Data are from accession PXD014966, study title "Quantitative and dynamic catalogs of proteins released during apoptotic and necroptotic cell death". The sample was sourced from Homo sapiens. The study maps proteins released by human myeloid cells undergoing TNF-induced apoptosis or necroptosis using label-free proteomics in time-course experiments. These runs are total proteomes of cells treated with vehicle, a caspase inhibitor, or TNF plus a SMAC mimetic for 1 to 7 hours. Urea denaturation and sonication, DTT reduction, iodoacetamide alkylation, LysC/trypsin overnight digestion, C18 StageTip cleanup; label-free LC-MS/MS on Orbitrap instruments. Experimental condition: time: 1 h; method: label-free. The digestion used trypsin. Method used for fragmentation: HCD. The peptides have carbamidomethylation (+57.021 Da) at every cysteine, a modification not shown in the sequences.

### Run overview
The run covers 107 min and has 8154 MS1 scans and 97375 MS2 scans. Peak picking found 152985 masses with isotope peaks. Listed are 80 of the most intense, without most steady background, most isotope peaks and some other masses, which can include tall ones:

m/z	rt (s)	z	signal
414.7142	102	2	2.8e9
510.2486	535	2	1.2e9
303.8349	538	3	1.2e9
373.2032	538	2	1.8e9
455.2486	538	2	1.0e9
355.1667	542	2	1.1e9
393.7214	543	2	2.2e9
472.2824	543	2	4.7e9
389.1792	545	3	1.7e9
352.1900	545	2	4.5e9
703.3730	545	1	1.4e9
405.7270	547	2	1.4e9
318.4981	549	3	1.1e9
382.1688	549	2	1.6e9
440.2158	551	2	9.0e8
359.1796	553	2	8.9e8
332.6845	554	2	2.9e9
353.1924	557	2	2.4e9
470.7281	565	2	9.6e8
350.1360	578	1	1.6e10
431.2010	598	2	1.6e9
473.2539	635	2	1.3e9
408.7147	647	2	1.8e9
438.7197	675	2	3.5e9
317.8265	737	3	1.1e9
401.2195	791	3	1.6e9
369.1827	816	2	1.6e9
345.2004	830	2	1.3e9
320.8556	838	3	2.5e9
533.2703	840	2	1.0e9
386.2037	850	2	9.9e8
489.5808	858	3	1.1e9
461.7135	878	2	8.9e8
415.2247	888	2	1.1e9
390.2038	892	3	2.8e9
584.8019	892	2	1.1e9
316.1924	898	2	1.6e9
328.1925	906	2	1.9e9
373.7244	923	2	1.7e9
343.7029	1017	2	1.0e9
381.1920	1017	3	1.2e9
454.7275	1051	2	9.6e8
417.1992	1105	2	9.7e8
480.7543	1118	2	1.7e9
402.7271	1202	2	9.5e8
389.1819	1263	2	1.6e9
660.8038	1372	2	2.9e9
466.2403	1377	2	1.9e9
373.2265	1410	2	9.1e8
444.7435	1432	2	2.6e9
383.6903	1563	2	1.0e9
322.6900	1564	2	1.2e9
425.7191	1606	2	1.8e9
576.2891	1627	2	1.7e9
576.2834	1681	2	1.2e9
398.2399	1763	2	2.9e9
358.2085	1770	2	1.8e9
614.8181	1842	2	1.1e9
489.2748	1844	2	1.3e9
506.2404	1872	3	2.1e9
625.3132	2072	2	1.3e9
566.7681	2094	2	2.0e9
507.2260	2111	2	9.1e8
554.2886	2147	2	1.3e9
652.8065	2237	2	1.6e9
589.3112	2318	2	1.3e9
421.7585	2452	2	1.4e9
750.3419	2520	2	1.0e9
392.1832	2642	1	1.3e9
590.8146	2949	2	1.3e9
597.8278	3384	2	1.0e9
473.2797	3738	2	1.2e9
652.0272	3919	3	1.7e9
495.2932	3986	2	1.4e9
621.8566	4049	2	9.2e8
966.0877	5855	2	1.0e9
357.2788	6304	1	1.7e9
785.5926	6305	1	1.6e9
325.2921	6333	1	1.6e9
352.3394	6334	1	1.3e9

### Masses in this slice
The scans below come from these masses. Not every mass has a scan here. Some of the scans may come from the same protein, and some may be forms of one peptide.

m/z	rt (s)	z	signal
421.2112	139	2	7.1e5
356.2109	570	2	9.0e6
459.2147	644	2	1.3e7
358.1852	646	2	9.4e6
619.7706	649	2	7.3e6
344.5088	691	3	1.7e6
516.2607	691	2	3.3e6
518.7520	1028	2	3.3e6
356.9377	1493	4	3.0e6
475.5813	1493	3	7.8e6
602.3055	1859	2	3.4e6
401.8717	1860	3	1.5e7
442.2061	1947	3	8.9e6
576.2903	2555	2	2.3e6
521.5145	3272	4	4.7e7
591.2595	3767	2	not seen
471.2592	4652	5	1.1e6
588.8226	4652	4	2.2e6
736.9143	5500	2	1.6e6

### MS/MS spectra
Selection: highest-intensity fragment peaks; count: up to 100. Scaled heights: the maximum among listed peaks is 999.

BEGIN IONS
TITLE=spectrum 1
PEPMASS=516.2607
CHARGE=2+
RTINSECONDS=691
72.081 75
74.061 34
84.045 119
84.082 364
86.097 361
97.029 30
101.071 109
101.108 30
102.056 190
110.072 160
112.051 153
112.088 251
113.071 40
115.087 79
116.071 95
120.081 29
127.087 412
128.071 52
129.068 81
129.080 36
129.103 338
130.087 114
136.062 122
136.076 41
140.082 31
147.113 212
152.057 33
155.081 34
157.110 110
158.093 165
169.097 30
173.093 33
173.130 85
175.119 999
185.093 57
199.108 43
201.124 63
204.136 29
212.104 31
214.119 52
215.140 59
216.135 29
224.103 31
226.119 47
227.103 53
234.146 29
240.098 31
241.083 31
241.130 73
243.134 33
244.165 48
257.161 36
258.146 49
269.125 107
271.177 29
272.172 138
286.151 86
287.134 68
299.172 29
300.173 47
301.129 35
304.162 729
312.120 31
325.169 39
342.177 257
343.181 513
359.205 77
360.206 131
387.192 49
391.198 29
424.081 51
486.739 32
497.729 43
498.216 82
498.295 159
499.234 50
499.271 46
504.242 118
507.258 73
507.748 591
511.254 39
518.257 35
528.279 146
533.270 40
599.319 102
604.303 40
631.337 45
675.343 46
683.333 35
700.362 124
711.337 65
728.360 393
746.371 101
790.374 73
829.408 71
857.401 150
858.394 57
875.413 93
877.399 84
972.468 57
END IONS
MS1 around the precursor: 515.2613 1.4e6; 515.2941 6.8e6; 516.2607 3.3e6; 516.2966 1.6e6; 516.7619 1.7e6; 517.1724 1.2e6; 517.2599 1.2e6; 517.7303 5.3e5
Fragment annotation: 175.12 is y1; 304.16 is y2; 504.24 is y4; 746.37 is y6; 875.41 is y7; 286.15 is b2; 528.28 is b4; 599.32 is b5; 728.36 is b6; 857.40 is b7; 157.11 is y1-H2O; 158.09 is y1-NH3; 287.13 is y2-NH3; 858.39 is y7-NH3; 269.13 is b2-NH3; 511.25 is b4-NH3; 711.34 is b6-NH3; 700.36 is a6; 829.41 is a7; 507.26 is precursor-H2O^2; 507.75 is precursor-NH3^2; 84.05 is Imm-E-H2O; 86.10 is Imm-L/I; 102.06 is Imm-E; 112.09 is Imm-R-NH3
Peptide: RELEAEER (0.99)

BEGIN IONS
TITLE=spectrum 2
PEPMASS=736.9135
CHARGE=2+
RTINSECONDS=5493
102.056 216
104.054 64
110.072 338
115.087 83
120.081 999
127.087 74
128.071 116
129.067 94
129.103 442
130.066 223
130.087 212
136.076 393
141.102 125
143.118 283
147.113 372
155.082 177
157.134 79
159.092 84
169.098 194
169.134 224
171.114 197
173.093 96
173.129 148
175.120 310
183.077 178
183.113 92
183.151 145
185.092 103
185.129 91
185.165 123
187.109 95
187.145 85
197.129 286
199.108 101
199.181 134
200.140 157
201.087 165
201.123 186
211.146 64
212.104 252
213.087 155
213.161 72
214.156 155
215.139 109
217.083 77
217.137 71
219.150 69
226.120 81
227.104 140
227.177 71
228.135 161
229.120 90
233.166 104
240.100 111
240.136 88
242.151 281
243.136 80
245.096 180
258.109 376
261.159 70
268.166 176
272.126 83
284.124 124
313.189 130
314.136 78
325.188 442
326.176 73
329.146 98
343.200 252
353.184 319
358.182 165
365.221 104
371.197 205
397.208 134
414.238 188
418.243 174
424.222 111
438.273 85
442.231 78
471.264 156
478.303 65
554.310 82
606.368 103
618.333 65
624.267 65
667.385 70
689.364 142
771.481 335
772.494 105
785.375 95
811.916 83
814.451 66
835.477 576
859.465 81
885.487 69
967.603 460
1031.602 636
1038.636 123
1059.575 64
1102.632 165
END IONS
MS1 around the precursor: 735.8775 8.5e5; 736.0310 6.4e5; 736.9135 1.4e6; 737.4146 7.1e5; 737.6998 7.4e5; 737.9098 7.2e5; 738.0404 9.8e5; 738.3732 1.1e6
Fragment annotation: 147.11 is y1; 365.22 is y3; 478.30 is y4; 835.48 is y7; 418.24 is y7^2; 1031.60 is y9; 1102.63 is y10; 201.09 is b2; 258.11 is b3; 371.20 is b4; 442.23 is b5; 129.10 is y1-H2O; 130.09 is y1-NH3; 200.14 is y2-H2O; 201.12 is y2-NH3; 771.48 is y7-CH4SO; 967.60 is y9-CH4SO; 1038.64 is y10-CH4SO; 183.08 is b2-H2O; 240.10 is b3-H2O; 353.18 is b4-H2O; 424.22 is b5-H2O; 102.06 is a1; 173.09 is a2; 343.20 is a4; 414.24 is a5; 242.15 is AGL internal; 268.17 is APV internal; 313.19 is AGLA internal; 358.18 is PM(+15.99)I internal; 471.26 is PM(+15.99)II internal; 618.33 is PM(+15.99)IIF internal; 667.39 is PVPM(+15.99)II internal; 104.05 is Imm-M; 120.08 is Imm-F
Peptide: EAGLAPVPM(+15.99)IIFAK (0.99)

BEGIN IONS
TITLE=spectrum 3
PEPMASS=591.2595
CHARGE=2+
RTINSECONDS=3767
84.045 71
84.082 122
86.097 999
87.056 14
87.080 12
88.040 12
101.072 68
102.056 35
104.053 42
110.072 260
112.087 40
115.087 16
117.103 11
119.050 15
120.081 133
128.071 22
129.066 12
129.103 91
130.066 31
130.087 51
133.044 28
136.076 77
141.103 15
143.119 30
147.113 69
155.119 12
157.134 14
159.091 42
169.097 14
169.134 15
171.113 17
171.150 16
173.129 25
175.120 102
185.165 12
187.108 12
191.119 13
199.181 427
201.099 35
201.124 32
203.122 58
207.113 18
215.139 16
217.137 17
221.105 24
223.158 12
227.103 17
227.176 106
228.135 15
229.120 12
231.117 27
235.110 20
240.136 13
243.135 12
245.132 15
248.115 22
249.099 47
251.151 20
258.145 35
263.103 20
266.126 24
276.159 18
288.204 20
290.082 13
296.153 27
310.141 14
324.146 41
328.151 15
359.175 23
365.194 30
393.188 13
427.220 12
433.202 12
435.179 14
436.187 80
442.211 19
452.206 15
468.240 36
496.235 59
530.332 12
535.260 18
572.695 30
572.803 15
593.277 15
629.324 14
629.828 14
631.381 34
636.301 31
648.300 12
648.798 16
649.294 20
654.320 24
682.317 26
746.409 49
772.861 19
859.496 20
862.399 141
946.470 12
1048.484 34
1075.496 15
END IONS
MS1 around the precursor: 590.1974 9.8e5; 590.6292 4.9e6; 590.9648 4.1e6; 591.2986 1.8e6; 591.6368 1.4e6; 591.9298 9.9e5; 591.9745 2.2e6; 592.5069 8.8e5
Fragment annotation: no assignments
Peptide: no confident match

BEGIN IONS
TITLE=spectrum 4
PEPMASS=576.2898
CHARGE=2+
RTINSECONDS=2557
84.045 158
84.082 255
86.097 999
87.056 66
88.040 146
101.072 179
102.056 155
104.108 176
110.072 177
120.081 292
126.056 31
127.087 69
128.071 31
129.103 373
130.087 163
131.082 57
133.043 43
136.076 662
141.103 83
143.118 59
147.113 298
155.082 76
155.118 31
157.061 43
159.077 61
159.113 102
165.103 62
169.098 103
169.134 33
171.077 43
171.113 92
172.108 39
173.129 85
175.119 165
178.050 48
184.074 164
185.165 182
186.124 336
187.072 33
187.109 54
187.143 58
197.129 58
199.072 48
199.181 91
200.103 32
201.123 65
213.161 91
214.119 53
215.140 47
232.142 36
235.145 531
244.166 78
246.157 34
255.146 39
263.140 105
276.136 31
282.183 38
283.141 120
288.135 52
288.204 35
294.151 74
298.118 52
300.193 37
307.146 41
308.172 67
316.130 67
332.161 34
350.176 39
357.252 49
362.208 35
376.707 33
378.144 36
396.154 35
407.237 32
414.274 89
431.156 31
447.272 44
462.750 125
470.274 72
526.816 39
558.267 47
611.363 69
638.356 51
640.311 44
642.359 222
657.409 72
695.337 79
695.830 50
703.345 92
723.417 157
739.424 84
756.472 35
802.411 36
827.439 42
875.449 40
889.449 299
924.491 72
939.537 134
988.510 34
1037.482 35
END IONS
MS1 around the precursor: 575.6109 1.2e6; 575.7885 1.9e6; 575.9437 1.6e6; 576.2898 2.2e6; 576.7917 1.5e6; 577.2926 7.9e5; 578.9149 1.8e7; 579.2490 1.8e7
Fragment annotation: 147.11 is y1; 357.25 is y3; 414.27 is y4; 703.35 is y6; 802.41 is y7; 889.45 is y8; 988.51 is y9; 263.14 is b2; 350.18 is b3; 129.10 is y1-H2O; 130.09 is y1-NH3; 332.16 is b3-H2O; 235.15 is a2; 84.05 is Imm-E-H2O; 84.08 is Imm-K-NH3; 86.10 is Imm-L/I; 102.06 is Imm-E; 133.04 is Imm-C(cam); 136.08 is Imm-Y
Peptide: YVSVCEGPLK (0.99)
Probable second peptide in the scan: VLSIQSHVIR [z=2] - 175.12 is y1; 213.16 is b2; 288.20 is y2; 300.19 is b3; 611.36 is y5; 739.42 is y6; 939.54 is y8

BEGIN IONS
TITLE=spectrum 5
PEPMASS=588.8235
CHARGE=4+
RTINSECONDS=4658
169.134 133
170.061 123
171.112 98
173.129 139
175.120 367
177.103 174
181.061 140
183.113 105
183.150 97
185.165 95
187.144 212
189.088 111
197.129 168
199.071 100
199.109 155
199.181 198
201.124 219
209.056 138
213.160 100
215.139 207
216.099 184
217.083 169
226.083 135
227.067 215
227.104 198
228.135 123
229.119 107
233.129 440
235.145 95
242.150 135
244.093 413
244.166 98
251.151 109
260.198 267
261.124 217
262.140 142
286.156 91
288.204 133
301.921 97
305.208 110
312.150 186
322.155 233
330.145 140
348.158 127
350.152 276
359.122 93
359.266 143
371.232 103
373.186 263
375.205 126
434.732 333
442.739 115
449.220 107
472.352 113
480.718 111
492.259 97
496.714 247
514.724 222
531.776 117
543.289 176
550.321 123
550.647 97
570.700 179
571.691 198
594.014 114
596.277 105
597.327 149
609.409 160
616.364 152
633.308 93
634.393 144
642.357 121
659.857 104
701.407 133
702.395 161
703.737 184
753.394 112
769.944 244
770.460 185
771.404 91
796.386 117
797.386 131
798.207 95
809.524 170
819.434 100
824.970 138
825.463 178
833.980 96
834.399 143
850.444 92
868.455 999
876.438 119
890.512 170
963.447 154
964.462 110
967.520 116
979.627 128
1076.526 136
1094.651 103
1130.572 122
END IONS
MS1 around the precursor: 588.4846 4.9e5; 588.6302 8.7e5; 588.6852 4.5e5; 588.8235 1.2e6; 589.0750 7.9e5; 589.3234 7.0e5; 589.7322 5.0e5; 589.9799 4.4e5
Fragment annotation: 260.20 is y2; 359.27 is y3; 472.35 is y4; 609.41 is y5; 305.21 is y5^2; 809.52 is y7; 979.63 is y9; 1094.65 is y10; 616.36 is y11^2; 701.41 is y13^2; 769.94 is y14^2; 833.98 is y15^2; 890.51 is y16^2; 594.01 is y16^3; 703.74 is y19^3; 244.09 is b2; 359.12 is b3; 824.97 is y15-H2O^2; 825.46 is y15-NH3^2; 226.08 is b2-H2O; 227.07 is b2-NH3; 796.39 is b7-H2O; 216.10 is a2; 371.23 is GLTV internal
Peptide: DQDTLIQHGIHDGLTVHLVIK (0.99)

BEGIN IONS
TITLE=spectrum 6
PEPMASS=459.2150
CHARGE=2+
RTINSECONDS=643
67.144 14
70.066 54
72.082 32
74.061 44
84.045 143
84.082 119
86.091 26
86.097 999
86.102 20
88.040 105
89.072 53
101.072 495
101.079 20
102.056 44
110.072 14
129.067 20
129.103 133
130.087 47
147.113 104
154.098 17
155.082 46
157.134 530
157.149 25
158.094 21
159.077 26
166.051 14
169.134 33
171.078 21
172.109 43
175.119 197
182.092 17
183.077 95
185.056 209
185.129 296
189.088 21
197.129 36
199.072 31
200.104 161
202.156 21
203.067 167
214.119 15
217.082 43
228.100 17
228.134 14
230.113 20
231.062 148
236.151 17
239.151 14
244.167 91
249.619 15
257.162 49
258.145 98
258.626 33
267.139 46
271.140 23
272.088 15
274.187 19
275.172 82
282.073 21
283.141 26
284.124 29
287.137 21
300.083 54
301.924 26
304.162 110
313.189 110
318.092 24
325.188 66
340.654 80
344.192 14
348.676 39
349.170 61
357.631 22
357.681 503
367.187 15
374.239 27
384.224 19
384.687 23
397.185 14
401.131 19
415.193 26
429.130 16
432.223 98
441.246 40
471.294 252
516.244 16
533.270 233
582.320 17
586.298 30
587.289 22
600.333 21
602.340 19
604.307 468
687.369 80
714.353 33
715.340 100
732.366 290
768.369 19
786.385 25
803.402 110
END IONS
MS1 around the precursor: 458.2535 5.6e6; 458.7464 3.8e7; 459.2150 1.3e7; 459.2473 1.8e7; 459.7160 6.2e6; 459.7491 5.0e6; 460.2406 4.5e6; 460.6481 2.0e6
Fragment annotation: 147.11 is y1; 275.17 is y2; 374.24 is y3; 471.29 is y4; 236.15 is y4^2; 600.33 is y5; 687.37 is y6; 344.19 is y6^2; 231.06 is b2; 318.09 is b3; 129.10 is y1-H2O; 130.09 is y1-NH3; 257.16 is y2-H2O; 258.15 is y2-NH3; 582.32 is y5-H2O; 300.08 is b3-H2O; 429.13 is b4-H2O; 88.04 is a1; 203.07 is a2; 70.07 is Imm-P; 72.08 is Imm-V; 84.05 is Imm-E-H2O; 84.08 is Imm-K-NH3; 101.07 is Imm-Q; 102.06 is Imm-E
Peptide: DDSEPVQK (0.90)

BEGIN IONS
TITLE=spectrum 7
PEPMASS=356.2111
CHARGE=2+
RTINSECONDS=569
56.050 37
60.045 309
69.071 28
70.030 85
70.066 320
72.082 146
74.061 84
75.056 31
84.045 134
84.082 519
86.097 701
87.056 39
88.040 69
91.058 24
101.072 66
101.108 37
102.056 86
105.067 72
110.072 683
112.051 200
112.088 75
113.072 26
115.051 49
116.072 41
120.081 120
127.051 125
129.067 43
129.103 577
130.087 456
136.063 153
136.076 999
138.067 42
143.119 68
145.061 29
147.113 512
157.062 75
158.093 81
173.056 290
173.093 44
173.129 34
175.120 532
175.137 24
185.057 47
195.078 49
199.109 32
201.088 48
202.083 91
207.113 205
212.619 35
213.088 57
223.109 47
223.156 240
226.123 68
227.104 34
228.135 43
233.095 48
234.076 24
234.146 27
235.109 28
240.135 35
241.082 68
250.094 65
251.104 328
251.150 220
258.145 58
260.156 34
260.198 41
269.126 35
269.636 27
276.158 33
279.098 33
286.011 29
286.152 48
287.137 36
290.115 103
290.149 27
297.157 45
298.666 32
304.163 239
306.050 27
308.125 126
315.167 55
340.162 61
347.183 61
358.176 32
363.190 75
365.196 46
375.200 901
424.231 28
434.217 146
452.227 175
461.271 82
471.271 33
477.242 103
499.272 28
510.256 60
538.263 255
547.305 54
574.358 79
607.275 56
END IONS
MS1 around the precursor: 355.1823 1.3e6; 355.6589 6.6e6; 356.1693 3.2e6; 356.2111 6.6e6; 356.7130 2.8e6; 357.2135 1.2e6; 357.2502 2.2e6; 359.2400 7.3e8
Fragment annotation: 147.11 is y1; 260.20 is y2; 145.06 is b2; 258.15 is b3; 315.17 is b4; 452.23 is b5; 129.10 is y1-H2O; 130.09 is y1-NH3; 127.05 is b2-H2O; 240.14 is b3-H2O; 297.16 is b4-H2O; 434.22 is b5-H2O; 547.31 is b6-H2O; 60.05 is a1; 424.23 is a5; 228.14 is GLG internal; 365.20 is GLGH internal; 84.08 is Imm-K-NH3; 86.10 is Imm-L/I; 101.11 is Imm-K; 110.07 is Imm-H
Peptide: SGLGHLK (0.90)

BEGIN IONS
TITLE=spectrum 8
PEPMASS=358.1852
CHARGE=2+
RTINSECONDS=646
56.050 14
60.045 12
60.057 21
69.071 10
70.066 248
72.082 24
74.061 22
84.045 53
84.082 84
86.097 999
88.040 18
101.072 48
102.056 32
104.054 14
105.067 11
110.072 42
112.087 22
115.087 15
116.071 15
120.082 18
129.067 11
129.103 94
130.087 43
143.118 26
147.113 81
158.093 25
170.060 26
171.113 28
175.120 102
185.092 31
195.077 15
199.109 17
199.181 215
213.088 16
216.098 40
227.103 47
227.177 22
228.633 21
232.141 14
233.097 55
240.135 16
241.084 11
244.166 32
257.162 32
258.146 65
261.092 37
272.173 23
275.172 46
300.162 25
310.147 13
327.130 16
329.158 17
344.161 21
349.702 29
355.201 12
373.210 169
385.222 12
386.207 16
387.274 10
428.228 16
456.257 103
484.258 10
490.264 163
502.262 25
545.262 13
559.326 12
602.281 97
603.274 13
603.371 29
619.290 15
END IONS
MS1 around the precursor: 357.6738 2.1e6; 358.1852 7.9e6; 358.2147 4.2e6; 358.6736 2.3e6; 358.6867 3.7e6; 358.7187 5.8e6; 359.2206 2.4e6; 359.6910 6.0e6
Fragment annotation: 147.11 is y1; 373.21 is y3; 545.26 is y5; 602.28 is y6; 171.11 is b2; 129.10 is y1-H2O; 130.09 is y1-NH3; 258.15 is y2-H2O; 355.20 is y3-H2O; 143.12 is a2; 185.09 is DP-CO internal; 199.11 is PE-CO internal; 213.09 is DP internal; 227.10 is PE internal; 327.13 is GGDP internal; 70.07 is Imm-P; 84.05 is Imm-E-H2O; 84.08 is Imm-K-NH3; 86.10 is Imm-L/I; 88.04 is Imm-D; 102.06 is Imm-E
Peptide: LGGDPEK (0.95)

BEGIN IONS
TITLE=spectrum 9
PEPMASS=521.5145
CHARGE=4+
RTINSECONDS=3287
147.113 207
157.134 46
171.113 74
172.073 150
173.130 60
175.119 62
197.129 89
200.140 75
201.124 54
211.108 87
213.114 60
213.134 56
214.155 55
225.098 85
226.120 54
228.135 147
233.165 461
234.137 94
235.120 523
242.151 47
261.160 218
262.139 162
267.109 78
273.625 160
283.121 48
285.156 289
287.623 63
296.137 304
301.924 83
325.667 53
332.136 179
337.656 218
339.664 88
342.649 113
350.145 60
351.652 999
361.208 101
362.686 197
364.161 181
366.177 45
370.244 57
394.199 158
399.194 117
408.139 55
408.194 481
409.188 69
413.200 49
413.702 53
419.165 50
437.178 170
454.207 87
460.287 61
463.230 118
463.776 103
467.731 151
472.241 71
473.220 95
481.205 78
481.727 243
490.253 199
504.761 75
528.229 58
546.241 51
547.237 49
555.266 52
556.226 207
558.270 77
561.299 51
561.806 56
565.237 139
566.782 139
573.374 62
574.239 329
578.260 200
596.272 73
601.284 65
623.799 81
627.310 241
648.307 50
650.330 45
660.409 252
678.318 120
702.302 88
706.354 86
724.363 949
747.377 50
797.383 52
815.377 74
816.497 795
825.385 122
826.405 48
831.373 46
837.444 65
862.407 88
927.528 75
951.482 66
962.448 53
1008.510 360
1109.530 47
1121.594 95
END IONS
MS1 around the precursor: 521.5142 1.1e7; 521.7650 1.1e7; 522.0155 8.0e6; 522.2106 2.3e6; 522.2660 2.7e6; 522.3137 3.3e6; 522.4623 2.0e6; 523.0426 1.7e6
Fragment annotation: 147.11 is y1; 262.14 is y2; 361.21 is y3; 490.25 is y4; 627.31 is y5; 724.36 is y6; 362.69 is y6^2; 837.44 is y7; 951.48 is y8; 1008.51 is y9; 504.76 is y9^2; 1121.59 is y10; 561.30 is y10^2; 235.12 is b2; 350.15 is b3; 437.18 is b4; 574.24 is b5; 287.62 is b5^2; 702.30 is b6; 351.65 is b6^2; 815.38 is b7; 408.19 is b7^2; 962.45 is b8; 481.73 is b8^2; 566.78 is b10^2; 623.80 is b11^2; 472.24 is y4-H2O; 473.22 is y4-NH3; 706.35 is y6-H2O; 467.73 is y8-NH3^2; 332.14 is b3-H2O; 419.17 is b4-H2O; 556.23 is b5-H2O; 342.65 is b6-H2O^2; 797.38 is b7-H2O; 399.19 is b7-H2O^2; 558.27 is b10-NH3^2; 546.24 is a5; 171.11 is IG internal; 172.07 is GN internal; 200.14 is NL-CO internal; 214.16 is QL-CO internal; 225.10 is SH internal; 228.14 is NL internal; 233.17 is LF-CO internal; 242.15 is QL internal; 261.16 is LF internal; 267.11 is HE internal; 285.16 is IGN internal; 364.16 is PHE internal; 366.18 is HEV internal; 463.23 is PHEV internal; 481.21 is HEVD internal; 565.24 is PDSHQ internal; 578.26 is PHEVD internal; 678.32 is PDSHQL internal
Peptide: HPDSHQLFIGNLPHEVDK (0.99)

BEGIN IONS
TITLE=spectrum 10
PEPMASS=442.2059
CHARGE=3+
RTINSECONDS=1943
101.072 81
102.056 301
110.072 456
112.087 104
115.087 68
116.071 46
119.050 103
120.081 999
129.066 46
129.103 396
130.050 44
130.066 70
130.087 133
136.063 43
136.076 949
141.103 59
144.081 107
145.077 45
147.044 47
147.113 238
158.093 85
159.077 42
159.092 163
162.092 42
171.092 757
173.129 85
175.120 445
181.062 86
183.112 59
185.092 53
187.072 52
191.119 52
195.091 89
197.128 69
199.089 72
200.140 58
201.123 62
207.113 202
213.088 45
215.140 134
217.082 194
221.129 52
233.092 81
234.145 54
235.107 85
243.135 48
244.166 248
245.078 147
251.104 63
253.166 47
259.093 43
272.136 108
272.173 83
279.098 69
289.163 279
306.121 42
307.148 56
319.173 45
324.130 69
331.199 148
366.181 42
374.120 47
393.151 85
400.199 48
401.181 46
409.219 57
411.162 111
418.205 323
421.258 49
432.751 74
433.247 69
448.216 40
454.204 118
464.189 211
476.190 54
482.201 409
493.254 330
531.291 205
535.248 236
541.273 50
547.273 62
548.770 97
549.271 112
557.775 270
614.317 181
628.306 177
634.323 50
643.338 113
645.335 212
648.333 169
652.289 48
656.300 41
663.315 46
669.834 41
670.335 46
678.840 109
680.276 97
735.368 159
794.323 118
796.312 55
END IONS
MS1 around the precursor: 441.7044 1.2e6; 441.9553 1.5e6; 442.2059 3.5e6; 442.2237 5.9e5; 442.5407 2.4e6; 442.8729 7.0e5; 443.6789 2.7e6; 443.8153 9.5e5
Fragment annotation: 175.12 is y1; 289.16 is y2; 418.21 is y3; 531.29 is y4; 645.34 is y5; 195.09 is b2; 324.13 is b3; 411.16 is b4; 680.28 is b6; 794.32 is b7; 454.20 is b8^2; 158.09 is y1-NH3; 272.14 is y2-NH3; 400.20 is y3-H2O; 401.18 is y3-NH3; 628.31 is y5-NH3; 306.12 is b3-H2O; 393.15 is b4-H2O; 476.19 is b5-H2O; 652.29 is a6; 102.06 is Imm-E; 110.07 is Imm-H; 112.09 is Imm-R-NH3; 159.09 is Imm-W
Peptide: HGEST(-18.01)WNLENR (0.80) / HGES(-18.01)TWNLENR (0.10)
These differ only in where the modification sits.

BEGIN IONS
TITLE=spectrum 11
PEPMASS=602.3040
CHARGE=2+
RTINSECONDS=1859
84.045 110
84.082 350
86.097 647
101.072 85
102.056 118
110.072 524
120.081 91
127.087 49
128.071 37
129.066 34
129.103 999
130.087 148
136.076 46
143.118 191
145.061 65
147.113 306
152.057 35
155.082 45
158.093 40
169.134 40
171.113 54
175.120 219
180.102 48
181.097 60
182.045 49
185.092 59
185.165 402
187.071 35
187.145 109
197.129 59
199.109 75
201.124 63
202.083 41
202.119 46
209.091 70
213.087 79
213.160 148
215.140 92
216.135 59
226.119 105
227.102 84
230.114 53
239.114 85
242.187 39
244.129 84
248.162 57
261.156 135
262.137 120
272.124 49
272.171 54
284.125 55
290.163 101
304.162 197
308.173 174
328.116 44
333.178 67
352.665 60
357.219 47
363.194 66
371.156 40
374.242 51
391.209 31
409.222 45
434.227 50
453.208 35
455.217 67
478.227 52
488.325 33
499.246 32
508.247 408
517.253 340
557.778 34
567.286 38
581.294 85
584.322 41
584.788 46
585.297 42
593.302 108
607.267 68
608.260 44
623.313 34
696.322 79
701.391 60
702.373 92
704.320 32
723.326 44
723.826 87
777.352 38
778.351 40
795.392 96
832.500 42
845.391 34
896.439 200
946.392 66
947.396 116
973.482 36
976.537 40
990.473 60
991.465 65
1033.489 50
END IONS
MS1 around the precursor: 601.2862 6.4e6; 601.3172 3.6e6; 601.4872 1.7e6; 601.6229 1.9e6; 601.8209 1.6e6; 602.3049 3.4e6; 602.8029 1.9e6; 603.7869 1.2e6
Fragment annotation: 147.11 is y1; 262.14 is y2; 333.18 is y3; 434.23 is y4; 581.29 is y5; 696.32 is y6; 795.39 is y7; 896.44 is y8; 1033.49 is y9; 517.25 is y9^2; 171.11 is b2; 308.17 is b3; 409.22 is b4; 623.31 is b6; 129.10 is y1-H2O; 130.09 is y1-NH3; 244.13 is y2-H2O; 508.25 is y9-H2O^2; 557.78 is y10-H2O^2; 290.16 is b3-H2O; 391.21 is b4-H2O; 143.12 is a2; 593.30 is precursor-H2O^2; 453.21 is HTVD internal; 84.08 is Imm-K-NH3; 110.07 is Imm-H; 120.08 is Imm-F
Peptide: AVHTVDFTADK (0.99)

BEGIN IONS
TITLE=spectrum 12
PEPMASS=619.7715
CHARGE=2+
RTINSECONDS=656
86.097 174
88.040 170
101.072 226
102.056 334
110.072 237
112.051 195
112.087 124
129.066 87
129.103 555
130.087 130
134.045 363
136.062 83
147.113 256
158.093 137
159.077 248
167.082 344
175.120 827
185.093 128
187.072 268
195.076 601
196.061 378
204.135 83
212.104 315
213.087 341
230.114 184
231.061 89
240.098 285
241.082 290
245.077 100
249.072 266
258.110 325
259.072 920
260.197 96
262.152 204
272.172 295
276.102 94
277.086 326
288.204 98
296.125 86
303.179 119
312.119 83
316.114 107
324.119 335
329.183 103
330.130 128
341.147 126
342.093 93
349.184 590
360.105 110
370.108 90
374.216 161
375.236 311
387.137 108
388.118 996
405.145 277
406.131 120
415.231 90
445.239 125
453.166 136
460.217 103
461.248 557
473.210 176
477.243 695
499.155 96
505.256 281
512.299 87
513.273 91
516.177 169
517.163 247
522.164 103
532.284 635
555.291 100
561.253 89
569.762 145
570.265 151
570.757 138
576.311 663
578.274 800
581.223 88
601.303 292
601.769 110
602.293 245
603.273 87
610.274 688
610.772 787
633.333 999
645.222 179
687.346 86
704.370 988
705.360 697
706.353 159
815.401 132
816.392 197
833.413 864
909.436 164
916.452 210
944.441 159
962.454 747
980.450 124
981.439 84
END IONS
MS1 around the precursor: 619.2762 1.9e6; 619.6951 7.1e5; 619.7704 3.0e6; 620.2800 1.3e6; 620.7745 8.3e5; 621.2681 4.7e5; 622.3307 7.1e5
Fragment annotation: 175.12 is y1; 303.18 is y2; 374.22 is y3; 461.25 is y4; 532.28 is y5; 633.33 is y6; 704.37 is y7; 833.41 is y8; 962.45 is y9; 277.09 is b2; 406.13 is b3; 158.09 is y1-NH3; 687.35 is y7-NH3; 815.40 is y8-H2O; 816.39 is y8-NH3; 944.44 is y9-H2O; 213.09 is b2-CH4SO; 259.07 is b2-H2O; 388.12 is b3-H2O; 517.16 is b4-H2O; 102.06 is a1; 610.77 is precursor-H2O^2; 212.10 is ASA-H2O internal; 230.11 is ASA internal; 312.12 is EEA-H2O internal; 330.13 is EEA internal; 101.07 is Imm-Q; 112.09 is Imm-R-NH3
Peptide: EM(+15.99)EEATASAQR (0.99)

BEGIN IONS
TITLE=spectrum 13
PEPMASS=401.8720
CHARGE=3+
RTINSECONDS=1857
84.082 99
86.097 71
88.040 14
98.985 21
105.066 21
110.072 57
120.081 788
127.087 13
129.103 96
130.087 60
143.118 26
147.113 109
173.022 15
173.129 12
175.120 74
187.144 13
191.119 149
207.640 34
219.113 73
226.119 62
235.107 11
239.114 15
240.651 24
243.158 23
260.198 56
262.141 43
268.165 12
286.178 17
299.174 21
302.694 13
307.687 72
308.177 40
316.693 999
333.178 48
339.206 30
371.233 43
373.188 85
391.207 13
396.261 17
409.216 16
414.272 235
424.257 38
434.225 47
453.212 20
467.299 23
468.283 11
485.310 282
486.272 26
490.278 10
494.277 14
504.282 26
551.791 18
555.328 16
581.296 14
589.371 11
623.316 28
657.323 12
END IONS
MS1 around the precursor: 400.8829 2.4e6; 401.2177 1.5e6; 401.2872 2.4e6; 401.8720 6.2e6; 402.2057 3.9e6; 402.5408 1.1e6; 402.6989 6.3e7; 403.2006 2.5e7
Same neutral mass as scan 11, at another charge and at about the same time. Recurring here: that scan's b3, b4, b6, y1, y2, y3, y4 and y5.
Fragment annotation: 147.11 is y1; 262.14 is y2; 333.18 is y3; 434.23 is y4; 581.30 is y5; 308.18 is b3; 409.22 is b4; 623.32 is b6; 129.10 is y1-H2O; 130.09 is y1-NH3; 391.21 is b4-H2O; 490.28 is b5-H2O; 143.12 is a2; 453.21 is HTVD internal; 84.08 is Imm-K-NH3; 88.04 is Imm-D; 110.07 is Imm-H; 120.08 is Imm-F
Peptide: AVHTVDFTADK (0.99)

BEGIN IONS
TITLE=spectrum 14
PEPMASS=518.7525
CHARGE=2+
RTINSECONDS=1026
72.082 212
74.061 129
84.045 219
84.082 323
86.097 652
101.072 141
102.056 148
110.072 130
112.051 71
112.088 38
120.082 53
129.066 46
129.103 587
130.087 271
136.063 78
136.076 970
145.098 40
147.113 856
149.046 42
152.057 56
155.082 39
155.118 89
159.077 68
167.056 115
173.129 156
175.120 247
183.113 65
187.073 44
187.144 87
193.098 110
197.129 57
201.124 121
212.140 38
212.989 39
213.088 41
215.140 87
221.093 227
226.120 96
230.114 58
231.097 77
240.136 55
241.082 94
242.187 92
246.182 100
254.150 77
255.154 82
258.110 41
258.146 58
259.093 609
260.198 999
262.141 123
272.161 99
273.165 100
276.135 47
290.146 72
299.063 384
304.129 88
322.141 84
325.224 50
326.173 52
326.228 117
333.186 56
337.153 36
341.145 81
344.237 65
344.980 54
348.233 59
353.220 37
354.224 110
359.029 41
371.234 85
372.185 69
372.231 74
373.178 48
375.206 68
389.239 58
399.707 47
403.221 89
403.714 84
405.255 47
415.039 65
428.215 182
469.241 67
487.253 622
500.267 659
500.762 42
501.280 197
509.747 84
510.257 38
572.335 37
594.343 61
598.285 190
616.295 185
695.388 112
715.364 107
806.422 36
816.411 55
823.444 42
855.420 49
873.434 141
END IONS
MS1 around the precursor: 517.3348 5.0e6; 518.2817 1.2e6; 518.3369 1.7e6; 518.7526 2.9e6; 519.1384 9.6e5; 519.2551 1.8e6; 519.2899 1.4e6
Fragment annotation: 147.11 is y1; 262.14 is y2; 487.25 is y4; 616.30 is y5; 715.36 is y6; 816.41 is y7; 873.43 is y8; 221.09 is b2; 322.14 is b3; 129.10 is y1-H2O; 130.09 is y1-NH3; 372.19 is y3-H2O; 469.24 is y4-H2O; 598.29 is y5-H2O; 399.71 is y7-H2O^2; 855.42 is y8-H2O; 428.22 is y8-H2O^2; 304.13 is b3-H2O; 193.10 is a2; 509.75 is precursor-H2O^2; 240.14 is GTV-H2O internal; 258.15 is GTV internal; 326.17 is VEP internal; 341.15 is PQD internal; 72.08 is Imm-V; 74.06 is Imm-T; 84.05 is Imm-E-H2O; 84.08 is Imm-K-NH3; 101.07 is Imm-Q; 102.06 is Imm-E; 136.08 is Imm-Y
Peptide: YGTVEPQDK (0.99)

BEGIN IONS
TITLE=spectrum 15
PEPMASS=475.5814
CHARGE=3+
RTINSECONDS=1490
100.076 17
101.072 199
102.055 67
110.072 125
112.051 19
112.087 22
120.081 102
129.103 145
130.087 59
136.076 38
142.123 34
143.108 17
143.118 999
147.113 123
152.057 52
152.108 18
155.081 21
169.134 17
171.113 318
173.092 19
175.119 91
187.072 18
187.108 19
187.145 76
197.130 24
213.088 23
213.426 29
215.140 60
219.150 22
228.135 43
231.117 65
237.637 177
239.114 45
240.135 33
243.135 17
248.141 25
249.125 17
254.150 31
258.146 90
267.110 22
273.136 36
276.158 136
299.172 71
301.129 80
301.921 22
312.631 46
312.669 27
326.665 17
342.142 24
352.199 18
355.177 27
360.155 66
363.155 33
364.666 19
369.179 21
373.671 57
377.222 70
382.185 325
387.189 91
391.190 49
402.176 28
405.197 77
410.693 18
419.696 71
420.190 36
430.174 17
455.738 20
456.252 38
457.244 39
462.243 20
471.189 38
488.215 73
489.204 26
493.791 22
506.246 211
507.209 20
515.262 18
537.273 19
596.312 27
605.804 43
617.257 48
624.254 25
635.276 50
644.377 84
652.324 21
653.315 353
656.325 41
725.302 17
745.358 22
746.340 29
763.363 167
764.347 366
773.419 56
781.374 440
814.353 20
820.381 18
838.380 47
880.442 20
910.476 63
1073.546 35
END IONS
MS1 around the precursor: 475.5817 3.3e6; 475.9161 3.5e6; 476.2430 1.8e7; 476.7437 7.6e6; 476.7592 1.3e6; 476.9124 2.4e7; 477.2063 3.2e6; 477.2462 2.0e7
Fragment annotation: 175.12 is y1; 237.64 is y4^2; 644.38 is y6; 773.42 is y7; 910.48 is y8; 455.74 is y8^2; 1073.55 is y9; 537.27 is y9^2; 605.80 is y10^2; 656.33 is y11^2; 215.14 is b2; 352.20 is b3; 515.26 is b4; 652.32 is b5; 326.67 is b5^2; 781.37 is b6; 391.19 is b6^2; 838.38 is b7; 419.70 is b7^2; 456.25 is y4-H2O; 457.24 is y4-NH3; 197.13 is b2-H2O; 763.36 is b6-H2O; 382.19 is b6-H2O^2; 820.38 is b7-H2O; 410.69 is b7-H2O^2; 187.15 is a2; 402.18 is THY internal; 430.17 is YHE internal; 102.06 is Imm-E; 110.07 is Imm-H; 112.09 is Imm-R-NH3; 136.08 is Imm-Y
Peptide: LTHYHEGLPTTR (0.99)
Probable second peptide in the scan: AVQFTEEK [z=2] - 147.11 is y1; 171.11 is b2; 276.16 is y2; 299.17 is b3; 405.20 is y3; 506.25 is y4; 653.32 is y5; 880.44 is y7

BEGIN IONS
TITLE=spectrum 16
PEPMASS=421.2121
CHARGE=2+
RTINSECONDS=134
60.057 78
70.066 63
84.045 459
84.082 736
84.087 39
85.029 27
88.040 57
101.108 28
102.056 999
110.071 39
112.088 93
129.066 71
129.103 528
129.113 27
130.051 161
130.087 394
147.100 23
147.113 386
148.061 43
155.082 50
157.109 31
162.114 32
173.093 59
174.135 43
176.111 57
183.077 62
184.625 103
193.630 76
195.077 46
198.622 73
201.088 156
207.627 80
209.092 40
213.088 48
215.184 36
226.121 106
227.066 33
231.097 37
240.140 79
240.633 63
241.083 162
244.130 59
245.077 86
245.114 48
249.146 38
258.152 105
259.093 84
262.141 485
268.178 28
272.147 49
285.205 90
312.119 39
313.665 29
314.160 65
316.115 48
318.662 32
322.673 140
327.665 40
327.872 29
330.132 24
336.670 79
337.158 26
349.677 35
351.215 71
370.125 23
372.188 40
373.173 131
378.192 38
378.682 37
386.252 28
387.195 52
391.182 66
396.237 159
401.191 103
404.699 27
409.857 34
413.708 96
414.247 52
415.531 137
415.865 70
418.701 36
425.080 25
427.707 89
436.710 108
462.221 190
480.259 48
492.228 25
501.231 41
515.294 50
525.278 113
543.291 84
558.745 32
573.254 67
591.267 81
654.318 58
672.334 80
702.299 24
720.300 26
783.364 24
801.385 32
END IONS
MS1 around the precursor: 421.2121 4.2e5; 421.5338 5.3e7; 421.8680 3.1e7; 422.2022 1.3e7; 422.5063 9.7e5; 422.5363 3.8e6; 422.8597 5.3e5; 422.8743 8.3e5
Fragment annotation: no assignments
Peptide: no confident match
A peptide near this m/z would explain some peaks: RKEEEEAEDK [z=3] - 147.11 is y1; 262.14 is y2; 285.21 is b2; 391.18 is y3; 414.25 is b3; 462.22 is y4; 543.29 is b4; 672.33 is b5; 720.30 is y6

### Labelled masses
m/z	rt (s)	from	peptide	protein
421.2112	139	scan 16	unlabelled	-
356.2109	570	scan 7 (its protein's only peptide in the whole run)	SGLGHLK	ASXL3 (rests on one peptide)
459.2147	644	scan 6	DDSEPVQK	G3BP1
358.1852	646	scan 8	LGGDPEK	ACO1 (or a close relative)
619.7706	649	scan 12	EM(+15.99)EEATASAQR	VPS18
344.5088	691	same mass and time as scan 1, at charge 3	RELEAEER	GADD45GIP1
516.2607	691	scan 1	RELEAEER	GADD45GIP1
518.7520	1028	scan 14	YGTVEPQDK	VPS18
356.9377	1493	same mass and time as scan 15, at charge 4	LTHYHEGLPTTR	PLOD1
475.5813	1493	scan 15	LTHYHEGLPTTR	PLOD1
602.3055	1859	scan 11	AVHTVDFTADK	UTP15
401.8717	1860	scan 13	AVHTVDFTADK	UTP15
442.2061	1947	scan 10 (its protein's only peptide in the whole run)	HGEST(-18.01)WNLENR (site uncertain)	PGAM4 (rests on one peptide)
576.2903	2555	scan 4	YVSVCEGPLK	RIMOC1
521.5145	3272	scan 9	HPDSHQLFIGNLPHEVDK	G3BP1
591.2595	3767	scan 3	unlabelled	-
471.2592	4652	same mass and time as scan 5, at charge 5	DQDTLIQHGIHDGLTVHLVIK	UBQLN2
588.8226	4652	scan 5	DQDTLIQHGIHDGLTVHLVIK	UBQLN2
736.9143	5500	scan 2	EAGLAPVPM(+15.99)IIFAK	UROD

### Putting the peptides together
- Scans 6 and 9: 2 peptides of Ras GTPase-activating protein-binding protein 1 (G3BP1, Q13283). These scans cover residues 336-353 and 386-393 of its 466 residues.
- Scans 12 and 14: 2 peptides of Vacuolar protein sorting-associated protein 18 homolog (VPS18, Q9P253). These scans cover residues 822-832 and 844-852 of its 973 residues.